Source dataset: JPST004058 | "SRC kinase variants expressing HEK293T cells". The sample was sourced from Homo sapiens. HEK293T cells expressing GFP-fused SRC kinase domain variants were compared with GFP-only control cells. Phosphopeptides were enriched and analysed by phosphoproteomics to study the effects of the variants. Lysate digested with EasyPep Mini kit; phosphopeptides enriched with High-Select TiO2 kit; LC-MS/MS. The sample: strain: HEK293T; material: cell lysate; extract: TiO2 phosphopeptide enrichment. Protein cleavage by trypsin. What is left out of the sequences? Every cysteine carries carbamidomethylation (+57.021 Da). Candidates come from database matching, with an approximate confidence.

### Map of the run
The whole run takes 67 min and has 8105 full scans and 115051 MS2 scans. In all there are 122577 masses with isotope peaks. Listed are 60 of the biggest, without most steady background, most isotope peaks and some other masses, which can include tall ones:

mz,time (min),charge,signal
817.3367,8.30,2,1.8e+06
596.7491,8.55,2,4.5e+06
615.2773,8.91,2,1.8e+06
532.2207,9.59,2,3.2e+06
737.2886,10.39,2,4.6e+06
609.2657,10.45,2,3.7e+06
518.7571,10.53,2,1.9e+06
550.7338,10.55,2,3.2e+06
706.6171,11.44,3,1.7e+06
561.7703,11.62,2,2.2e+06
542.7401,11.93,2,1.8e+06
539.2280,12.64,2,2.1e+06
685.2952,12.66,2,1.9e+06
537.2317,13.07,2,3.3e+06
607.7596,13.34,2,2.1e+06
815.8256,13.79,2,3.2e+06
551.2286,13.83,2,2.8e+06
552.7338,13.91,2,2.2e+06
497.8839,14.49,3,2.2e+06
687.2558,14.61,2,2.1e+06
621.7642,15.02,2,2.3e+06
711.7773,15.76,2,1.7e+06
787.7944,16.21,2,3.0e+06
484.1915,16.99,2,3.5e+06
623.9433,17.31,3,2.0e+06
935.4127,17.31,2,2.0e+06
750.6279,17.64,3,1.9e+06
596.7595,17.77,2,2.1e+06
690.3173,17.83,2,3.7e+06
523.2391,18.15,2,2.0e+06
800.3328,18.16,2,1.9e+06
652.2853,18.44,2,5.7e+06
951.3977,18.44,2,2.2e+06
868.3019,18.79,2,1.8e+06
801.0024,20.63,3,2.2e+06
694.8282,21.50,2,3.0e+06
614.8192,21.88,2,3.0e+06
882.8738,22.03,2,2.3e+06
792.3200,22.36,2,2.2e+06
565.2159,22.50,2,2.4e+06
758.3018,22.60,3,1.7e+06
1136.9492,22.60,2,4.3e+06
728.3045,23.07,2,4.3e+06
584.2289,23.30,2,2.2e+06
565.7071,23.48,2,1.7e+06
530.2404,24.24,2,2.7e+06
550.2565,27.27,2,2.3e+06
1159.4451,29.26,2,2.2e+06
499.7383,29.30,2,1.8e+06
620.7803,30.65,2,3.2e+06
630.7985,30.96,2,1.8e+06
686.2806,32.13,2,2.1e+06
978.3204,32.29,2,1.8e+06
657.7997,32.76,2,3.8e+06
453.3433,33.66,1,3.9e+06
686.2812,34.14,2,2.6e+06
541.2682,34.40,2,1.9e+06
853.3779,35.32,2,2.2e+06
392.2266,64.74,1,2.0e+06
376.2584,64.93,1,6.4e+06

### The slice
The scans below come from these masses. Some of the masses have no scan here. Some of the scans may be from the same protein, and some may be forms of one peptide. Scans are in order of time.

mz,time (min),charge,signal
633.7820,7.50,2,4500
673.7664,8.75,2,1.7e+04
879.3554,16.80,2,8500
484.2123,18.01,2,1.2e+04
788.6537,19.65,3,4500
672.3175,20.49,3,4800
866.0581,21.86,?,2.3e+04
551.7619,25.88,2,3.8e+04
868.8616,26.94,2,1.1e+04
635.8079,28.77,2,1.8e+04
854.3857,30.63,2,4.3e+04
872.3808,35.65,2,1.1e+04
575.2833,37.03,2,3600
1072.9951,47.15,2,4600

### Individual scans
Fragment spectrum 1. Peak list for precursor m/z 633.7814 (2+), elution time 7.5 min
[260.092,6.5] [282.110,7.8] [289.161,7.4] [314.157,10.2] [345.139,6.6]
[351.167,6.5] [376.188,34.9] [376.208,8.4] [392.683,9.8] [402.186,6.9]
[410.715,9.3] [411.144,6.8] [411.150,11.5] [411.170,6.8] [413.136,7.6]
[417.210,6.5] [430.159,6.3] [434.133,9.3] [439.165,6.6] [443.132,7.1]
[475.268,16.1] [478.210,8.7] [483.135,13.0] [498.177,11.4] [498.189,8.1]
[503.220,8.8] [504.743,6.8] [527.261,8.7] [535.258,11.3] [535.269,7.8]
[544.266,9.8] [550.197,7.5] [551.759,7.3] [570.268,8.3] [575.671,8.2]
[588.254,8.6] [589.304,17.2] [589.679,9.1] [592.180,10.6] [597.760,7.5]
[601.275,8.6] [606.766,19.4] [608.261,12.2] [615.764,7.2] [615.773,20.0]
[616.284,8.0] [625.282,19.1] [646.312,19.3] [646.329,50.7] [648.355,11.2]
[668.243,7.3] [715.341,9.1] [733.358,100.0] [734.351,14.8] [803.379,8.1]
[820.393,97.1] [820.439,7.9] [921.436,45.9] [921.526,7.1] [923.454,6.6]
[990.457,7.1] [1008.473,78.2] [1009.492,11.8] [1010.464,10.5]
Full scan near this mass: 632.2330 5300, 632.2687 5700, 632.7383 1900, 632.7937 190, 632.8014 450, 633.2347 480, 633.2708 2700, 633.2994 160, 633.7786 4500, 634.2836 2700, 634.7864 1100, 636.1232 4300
Peptide call: EESTSSGNVSNR - almost certain, 99%
Protein: Transcription elongation factor A protein 1 (TCEA1, P23193)
Explained peaks:
mz,ion
289.161,y2
376.188,y3
475.268,y4
589.304,y5
646.329,y6
733.358,y7
820.393,y8
921.436,y9
1008.473,y10
504.743,y10++
715.341,y7-H2O
803.379,y8-NH3
402.186,y8-NH3++
990.457,y10-H2O

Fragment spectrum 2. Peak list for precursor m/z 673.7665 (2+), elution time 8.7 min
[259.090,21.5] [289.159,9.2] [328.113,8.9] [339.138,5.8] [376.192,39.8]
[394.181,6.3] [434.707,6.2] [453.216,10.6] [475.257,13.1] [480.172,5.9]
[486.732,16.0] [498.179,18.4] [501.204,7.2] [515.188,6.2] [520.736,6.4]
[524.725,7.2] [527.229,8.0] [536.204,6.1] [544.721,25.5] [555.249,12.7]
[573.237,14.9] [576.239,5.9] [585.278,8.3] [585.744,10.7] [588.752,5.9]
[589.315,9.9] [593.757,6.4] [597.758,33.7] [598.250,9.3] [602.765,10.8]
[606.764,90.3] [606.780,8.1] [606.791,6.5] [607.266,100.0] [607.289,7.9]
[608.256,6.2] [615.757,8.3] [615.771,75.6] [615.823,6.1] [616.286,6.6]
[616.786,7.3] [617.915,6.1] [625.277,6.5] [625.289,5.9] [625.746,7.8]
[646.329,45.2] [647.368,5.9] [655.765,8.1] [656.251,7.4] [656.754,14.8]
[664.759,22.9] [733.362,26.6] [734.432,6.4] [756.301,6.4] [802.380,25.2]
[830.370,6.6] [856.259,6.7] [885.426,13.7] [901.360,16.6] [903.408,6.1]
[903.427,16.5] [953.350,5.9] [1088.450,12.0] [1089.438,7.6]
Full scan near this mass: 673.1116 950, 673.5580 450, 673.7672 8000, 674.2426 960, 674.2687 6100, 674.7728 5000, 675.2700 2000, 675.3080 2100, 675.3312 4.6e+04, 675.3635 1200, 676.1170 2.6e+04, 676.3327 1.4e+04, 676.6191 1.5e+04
Relative to scan 1, the neutral mass is about 79.97 Da heavier. Recurring here: scan 1's y2, y3, y4, y5, y6 and y7. Shifted by that mass, divided by the ion's charge: scan 1's y10 to 1088.450, y10++ to 544.721.
Peptide call: EESTS[Phospho]SGNVSNR - highly likely, 90% or EEST[Phospho]SSGNVSNR - less likely, 5%
The doubt is over which residue is modified.
Protein: Transcription elongation factor A protein 1 (TCEA1, P23193)
Explained peaks (top candidate):
mz,ion
289.159,y2
376.192,y3
475.257,y4
589.315,y5
646.329,y6
733.362,y7
501.204,y9++
1088.450,y10
544.721,y10++
259.090,b2
802.380,y8-H3PO4
903.427,y9-H3PO4
536.204,y10-NH3++
328.113,b3-H2O
664.759,prec-H2O++

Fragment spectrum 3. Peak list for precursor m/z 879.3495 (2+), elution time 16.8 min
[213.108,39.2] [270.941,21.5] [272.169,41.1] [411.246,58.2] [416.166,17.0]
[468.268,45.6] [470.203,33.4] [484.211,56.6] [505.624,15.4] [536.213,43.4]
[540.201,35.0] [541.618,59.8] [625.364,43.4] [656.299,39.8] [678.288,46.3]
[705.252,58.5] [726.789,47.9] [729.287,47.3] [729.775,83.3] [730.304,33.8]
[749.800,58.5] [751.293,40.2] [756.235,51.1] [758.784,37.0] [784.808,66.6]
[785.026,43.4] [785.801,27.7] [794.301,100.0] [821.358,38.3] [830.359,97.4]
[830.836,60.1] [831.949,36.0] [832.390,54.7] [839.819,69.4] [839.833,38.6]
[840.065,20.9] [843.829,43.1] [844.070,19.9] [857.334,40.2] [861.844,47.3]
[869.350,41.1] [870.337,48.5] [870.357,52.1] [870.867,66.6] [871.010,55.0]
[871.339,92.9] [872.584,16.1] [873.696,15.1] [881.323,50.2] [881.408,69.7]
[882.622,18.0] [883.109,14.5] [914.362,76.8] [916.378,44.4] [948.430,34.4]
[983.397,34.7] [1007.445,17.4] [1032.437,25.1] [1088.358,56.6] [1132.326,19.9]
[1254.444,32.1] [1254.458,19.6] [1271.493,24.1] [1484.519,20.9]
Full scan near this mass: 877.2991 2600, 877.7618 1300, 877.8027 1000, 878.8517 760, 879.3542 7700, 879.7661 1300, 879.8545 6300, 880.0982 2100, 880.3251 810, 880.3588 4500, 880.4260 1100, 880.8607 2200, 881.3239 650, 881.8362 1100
Peptide call: ATQGEQDNY[Phospho]EMHVR - almost certain, 99%
Protein: Mediator of RNA polymerase II transcription subunit 22 (MED22, Q15528)
Explained peaks:
mz,ion
411.246,y3
914.362,y6
1271.493,y9
729.287,y11++
843.829,y13++
730.304,b7
1484.519,b12
1254.458,y9-NH3
830.359,prec-H3PO4++

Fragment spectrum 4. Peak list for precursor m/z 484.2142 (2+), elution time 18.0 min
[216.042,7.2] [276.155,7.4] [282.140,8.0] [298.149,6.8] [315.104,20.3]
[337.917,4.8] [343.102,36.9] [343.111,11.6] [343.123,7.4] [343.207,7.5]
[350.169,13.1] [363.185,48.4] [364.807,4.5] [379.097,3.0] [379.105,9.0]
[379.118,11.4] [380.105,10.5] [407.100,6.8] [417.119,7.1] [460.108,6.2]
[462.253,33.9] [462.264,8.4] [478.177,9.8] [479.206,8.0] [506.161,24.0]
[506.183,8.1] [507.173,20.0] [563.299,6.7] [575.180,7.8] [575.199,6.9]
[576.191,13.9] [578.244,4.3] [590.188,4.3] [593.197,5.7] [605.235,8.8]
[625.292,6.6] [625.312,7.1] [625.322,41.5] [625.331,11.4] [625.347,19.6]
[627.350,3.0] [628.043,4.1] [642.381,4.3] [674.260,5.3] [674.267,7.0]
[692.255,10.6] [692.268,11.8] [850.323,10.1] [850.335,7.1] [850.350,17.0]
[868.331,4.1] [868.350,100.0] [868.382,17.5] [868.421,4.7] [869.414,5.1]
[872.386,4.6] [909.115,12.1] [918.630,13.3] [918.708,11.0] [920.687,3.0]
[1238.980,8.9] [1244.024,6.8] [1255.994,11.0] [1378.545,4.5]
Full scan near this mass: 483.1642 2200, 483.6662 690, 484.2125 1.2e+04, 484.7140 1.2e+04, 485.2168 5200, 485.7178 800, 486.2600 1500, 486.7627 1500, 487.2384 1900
Peptide call: VY[Phospho]YVSEK - almost certain, 99%
Protein: 60S ribosome subunit biogenesis protein NIP7 homolog (NIP7, Q9Y221)
Explained peaks:
mz,ion
276.155,y2
363.185,y3
462.253,y4
625.322,y5
868.350,y6
343.102,b2
506.161,b3
605.235,b4
692.268,b5
850.335,y6-H2O
674.260,b5-H2O
478.177,a3
350.169,int. YVS
379.105,int. Y[Phospho]Y-CO
407.100,int. Y[Phospho]Y
593.197,int. Y[Phospho]YVS
216.042,imm(Y(ph))

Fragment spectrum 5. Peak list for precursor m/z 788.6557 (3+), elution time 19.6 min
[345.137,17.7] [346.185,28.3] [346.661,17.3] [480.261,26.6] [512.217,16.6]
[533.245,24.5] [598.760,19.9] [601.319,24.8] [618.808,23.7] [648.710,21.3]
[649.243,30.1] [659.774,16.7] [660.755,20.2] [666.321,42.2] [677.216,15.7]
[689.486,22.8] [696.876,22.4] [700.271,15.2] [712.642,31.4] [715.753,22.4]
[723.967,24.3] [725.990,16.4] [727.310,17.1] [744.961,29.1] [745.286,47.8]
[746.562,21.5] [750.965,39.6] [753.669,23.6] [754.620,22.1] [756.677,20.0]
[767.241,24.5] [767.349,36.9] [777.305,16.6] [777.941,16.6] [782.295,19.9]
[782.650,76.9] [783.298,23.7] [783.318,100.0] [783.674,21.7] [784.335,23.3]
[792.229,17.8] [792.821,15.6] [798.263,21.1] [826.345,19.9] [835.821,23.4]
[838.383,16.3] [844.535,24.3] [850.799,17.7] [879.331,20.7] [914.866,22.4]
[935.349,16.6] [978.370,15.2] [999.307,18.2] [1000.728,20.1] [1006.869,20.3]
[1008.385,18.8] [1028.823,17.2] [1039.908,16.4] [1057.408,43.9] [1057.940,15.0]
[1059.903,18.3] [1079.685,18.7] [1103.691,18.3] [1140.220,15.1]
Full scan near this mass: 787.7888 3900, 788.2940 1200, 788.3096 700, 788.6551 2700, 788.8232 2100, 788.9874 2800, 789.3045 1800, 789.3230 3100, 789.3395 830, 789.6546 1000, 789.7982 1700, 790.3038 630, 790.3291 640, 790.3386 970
Peptide call: IHTGEKPY[Phospho]ECNECGEAFSR - highly likely, 90%
Protein: Zinc finger protein 90 homolog (ZFP90, Q8TF47)
Explained peaks:
mz,ion
480.261,y4
666.321,y6
826.345,y7
1006.869,y16++
1057.408,y17++
978.370,b16++
782.650,prec-H2O+++

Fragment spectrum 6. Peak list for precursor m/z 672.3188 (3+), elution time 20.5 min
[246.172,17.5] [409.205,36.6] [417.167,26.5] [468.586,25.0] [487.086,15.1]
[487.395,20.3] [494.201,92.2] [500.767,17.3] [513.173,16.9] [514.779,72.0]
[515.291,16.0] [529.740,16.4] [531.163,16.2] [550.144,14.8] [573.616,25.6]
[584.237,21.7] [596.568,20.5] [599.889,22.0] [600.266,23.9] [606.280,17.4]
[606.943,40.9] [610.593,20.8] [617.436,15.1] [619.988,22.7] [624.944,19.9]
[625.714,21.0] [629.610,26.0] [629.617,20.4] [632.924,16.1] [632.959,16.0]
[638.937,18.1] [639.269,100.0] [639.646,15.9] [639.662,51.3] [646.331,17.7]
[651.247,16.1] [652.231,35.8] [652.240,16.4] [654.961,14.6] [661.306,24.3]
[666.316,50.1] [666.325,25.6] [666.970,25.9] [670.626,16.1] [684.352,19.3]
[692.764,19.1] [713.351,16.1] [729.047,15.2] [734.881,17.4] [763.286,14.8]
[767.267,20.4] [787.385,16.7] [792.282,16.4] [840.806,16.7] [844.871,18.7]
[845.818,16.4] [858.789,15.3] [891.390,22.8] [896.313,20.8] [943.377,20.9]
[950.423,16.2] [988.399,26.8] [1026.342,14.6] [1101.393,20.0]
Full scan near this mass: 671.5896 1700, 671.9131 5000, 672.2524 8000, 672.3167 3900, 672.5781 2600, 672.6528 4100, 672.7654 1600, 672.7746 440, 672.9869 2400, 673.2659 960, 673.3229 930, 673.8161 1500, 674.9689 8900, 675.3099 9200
Peptide call: KPTS[Phospho]PVKPIPQNTEY[Phospho]R - more likely than not, 65% or KPTSPVKPIPQNT[Phospho]EY[Phospho]R - less likely, 10% or KPTS[Phospho]PVKPIPQNT[Phospho]EYR - less likely, 10%
The doubt is over which residue is modified.
Protein: Adenomatous polyposis coli protein (APC, P25054)
Explained peaks (top candidate):
mz,ion
844.871,y13++
629.617,y15+++
494.201,b4
514.779,b9++
684.352,b12++
734.881,b13++
639.662,prec-H3PO4+++
666.316,prec-H2O+++

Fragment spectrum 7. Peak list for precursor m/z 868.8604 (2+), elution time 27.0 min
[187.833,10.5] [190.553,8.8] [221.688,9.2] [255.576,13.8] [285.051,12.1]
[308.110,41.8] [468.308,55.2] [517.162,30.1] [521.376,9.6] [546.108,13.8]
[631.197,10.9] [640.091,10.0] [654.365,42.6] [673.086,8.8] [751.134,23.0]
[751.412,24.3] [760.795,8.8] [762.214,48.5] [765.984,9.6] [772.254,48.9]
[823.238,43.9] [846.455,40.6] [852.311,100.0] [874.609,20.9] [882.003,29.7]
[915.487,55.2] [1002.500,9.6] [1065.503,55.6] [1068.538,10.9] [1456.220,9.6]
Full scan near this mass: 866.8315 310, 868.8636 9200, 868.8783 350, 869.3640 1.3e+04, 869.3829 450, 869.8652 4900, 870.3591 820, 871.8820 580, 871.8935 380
Peptide call: FCSY[Phospho]GQYPADLAHK - more likely than not, 65% or FCSYGQY[Phospho]PADLAHK - less likely, 20% or FCS[Phospho]YGQYPADLAHK - less likely, 5%
The doubt is over which residue is modified.
Protein: Adenomatous polyposis coli protein (APC, P25054)
Explained peaks (top candidate):
mz,ion
654.365,y6
751.412,y7
308.110,b2
823.238,b6

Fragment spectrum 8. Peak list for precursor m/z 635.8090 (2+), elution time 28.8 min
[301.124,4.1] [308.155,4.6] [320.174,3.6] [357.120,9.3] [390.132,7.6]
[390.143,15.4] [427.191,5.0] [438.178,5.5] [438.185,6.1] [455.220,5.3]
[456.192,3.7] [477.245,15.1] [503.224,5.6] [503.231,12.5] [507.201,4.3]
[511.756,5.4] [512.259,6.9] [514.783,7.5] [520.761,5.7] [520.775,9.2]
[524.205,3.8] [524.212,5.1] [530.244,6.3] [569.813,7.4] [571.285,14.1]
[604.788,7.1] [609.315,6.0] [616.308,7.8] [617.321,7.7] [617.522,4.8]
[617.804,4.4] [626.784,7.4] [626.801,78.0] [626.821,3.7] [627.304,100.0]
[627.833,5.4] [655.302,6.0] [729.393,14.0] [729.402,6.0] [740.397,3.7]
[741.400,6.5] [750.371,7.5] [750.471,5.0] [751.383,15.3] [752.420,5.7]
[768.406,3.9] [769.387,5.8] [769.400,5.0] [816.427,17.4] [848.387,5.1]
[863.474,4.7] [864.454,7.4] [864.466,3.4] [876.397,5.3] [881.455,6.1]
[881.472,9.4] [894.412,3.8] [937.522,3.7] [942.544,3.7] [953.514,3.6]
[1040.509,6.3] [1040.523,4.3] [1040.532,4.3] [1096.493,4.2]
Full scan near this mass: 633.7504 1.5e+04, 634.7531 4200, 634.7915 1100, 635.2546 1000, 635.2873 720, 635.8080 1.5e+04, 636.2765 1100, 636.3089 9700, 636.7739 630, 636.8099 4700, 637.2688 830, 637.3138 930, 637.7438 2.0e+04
Peptide call: ETSHSLLLY[Phospho]K - almost certain, 99%
Protein: Transcription initiation factor TFIID subunit 4 (TAF4, O00268)
Explained peaks:
mz,ion
390.143,y2
503.224,y3
616.308,y4
729.393,y5
816.427,y6
477.245,y7++
1040.523,y8
520.761,y8++
571.285,y9++
655.302,b6
881.472,b8
511.756,y8-H2O++
524.212,b5-H2O
750.371,b7-H2O
627.304,a6
626.801,prec-H2O++
357.120,int. LY[Phospho]
512.259,y8-H2O++ isotope

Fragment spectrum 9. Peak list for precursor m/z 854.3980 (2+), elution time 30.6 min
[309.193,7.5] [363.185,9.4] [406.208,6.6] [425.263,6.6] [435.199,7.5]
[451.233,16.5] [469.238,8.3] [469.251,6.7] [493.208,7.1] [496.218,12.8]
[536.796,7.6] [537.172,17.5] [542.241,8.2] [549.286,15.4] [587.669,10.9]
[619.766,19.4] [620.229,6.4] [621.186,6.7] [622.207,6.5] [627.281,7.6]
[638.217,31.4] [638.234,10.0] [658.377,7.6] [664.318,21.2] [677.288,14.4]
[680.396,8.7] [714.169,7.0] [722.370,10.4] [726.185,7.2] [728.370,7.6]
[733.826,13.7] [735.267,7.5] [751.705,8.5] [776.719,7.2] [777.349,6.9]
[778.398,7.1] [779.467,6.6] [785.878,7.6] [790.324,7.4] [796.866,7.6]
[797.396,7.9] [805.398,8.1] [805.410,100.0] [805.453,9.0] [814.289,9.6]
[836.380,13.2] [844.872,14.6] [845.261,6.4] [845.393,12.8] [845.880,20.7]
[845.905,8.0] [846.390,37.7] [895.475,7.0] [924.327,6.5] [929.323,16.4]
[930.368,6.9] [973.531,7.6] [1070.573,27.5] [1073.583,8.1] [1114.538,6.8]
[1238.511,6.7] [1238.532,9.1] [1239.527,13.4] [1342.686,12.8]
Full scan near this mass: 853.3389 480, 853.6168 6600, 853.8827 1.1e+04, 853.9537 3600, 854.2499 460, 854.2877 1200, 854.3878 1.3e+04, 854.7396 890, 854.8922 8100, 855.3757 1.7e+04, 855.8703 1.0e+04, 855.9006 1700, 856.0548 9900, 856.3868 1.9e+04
Peptide call: S[Phospho]PTGNTPPVIDSVSEK - almost certain, 98%
Protein: Adenomatous polyposis coli protein (APC, P25054)
Explained peaks:
mz,ion
363.185,y3
549.286,y5
664.318,y6
973.531,y9
1070.573,y10
1342.686,y13
722.370,y14++
537.172,b5
638.217,b6
735.267,b7
621.186,b6-NH3
805.410,prec-H3PO4++
845.393,prec-H2O++
845.880,prec-NH3++

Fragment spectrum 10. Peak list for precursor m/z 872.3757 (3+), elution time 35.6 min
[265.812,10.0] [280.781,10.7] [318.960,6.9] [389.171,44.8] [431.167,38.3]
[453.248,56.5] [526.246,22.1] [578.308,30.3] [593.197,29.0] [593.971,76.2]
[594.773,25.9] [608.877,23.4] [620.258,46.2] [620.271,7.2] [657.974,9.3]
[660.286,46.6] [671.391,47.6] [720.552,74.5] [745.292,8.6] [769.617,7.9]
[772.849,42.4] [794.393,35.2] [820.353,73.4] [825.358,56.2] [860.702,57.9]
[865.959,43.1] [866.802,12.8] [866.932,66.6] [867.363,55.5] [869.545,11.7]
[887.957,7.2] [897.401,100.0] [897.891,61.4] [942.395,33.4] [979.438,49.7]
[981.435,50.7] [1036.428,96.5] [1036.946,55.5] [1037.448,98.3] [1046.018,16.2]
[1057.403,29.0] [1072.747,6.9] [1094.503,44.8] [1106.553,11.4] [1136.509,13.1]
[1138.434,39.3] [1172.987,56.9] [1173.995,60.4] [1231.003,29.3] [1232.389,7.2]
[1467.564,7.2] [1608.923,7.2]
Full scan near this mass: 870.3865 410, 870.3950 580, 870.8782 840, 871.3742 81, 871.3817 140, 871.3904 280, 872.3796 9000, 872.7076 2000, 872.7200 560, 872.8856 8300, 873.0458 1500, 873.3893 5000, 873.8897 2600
Peptide call: GVNCIDYY[Phospho]SGGDKPYLISGADDR - about even, 45% or GVNCIDYYSGGDKPY[Phospho]LISGADDR - less likely, 25% or GVNCIDY[Phospho]YSGGDKPYLISGADDR - less likely, 15%
The doubt is over which residue is modified.
Protein: Coatomer subunit beta' (COPB2, P35606)
Explained peaks (top candidate):
mz,ion
620.258,y6
1106.553,y10
1036.428,y18++
1172.987,y20++
431.167,b4
526.246,b5-H2O

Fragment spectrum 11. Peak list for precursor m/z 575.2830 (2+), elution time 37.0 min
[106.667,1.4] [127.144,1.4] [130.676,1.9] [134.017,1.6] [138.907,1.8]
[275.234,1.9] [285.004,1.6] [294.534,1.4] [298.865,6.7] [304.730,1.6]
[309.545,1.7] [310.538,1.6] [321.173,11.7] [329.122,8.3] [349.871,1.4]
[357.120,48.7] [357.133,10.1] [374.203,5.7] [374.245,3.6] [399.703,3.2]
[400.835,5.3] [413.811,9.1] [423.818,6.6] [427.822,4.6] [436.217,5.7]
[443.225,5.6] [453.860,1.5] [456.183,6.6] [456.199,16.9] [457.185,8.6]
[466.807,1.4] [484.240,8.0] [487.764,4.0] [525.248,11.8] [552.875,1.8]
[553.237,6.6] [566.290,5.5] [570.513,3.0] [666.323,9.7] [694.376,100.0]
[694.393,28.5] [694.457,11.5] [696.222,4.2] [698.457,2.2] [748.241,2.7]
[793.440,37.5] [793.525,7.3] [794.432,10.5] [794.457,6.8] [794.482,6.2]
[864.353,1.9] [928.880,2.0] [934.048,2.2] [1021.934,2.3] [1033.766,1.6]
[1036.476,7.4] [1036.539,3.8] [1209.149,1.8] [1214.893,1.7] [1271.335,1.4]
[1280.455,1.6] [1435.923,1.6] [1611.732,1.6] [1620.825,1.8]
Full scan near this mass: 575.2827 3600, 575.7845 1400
Peptide call: LY[Phospho]VPLYSSK - almost certain, 99%
Protein: E3 ubiquitin-protein ligase UBR5 (UBR5, O95071)
Explained peaks:
mz,ion
321.173,y3
484.240,y4
694.376,y6
793.440,y7
1036.476,y8
357.120,b2
456.183,b3
553.237,b4
666.323,b5
329.122,a2
525.248,a4
374.203,int. PLY

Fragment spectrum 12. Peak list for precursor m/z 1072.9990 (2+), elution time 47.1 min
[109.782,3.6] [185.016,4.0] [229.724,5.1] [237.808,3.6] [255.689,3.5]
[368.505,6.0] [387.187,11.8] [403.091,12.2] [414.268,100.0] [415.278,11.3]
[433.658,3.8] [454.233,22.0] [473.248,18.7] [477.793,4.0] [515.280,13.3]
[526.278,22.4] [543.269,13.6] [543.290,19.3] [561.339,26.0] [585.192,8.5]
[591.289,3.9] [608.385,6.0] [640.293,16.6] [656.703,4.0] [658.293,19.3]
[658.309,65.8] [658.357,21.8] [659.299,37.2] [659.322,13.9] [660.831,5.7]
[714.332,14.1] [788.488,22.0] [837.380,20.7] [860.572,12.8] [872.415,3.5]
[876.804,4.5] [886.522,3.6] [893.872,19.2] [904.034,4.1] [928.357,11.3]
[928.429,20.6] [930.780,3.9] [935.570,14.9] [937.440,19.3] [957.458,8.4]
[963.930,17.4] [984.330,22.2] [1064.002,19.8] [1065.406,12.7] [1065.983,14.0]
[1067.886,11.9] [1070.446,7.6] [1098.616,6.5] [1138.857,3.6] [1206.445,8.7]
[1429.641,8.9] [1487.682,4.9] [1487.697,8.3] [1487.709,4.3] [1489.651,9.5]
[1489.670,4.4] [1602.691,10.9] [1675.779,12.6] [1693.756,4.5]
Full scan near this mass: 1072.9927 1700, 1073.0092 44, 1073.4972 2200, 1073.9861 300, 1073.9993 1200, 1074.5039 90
Peptide call: AAESLADPTEY[Phospho]ENLFPGLK - highly likely, 85%
Protein: Coatomer subunit beta' (COPB2, P35606)
Explained peaks:
mz,ion
414.268,y4
561.339,y5
1487.682,y12
1602.691,y13
837.380,y14++
937.440,y16++
543.269,b6
658.309,b7
928.429,y16-H2O++
454.233,b5-H2O
640.293,b7-H2O
515.280,a6
1064.002,prec-H2O++
387.187,int. SLAD

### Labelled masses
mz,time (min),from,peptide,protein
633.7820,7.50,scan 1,EESTSSGNVSNR,TCEA1
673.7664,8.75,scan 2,EESTS[Phospho]SGNVSNR (site uncertain),TCEA1
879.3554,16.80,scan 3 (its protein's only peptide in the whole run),ATQGEQDNY[Phospho]EMHVR,MED22 (rests on one peptide)
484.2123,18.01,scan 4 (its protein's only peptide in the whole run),VY[Phospho]YVSEK,NIP7 (rests on one peptide)
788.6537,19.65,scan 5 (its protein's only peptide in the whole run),IHTGEKPY[Phospho]ECNECGEAFSR,ZFP90 (rests on one peptide)
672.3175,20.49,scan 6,KPTS[Phospho]PVKPIPQNTEY[Phospho]R (site uncertain),APC
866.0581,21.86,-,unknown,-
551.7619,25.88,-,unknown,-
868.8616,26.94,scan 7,FCSY[Phospho]GQYPADLAHK (site uncertain),APC
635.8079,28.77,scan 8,ETSHSLLLY[Phospho]K,TAF4
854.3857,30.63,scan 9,S[Phospho]PTGNTPPVIDSVSEK,APC
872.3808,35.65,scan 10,GVNCIDYY[Phospho]SGGDKPYLISGADDR (site uncertain),COPB2
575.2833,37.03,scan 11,LY[Phospho]VPLYSSK,UBR5
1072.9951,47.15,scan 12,AAESLADPTEY[Phospho]ENLFPGLK,COPB2

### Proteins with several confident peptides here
- Scans 6, 7 and 9: 3 peptides of Adenomatous polyposis coli protein (APC, P25054). These scans cover residues 994-1007, 1771-1786 and 2674-2689 of its 2843 residues.
- Scans 10 and 12: 2 peptides of Coatomer subunit beta' (COPB2, P35606). These scans cover residues 187-209 and 784-802 of its 906 residues.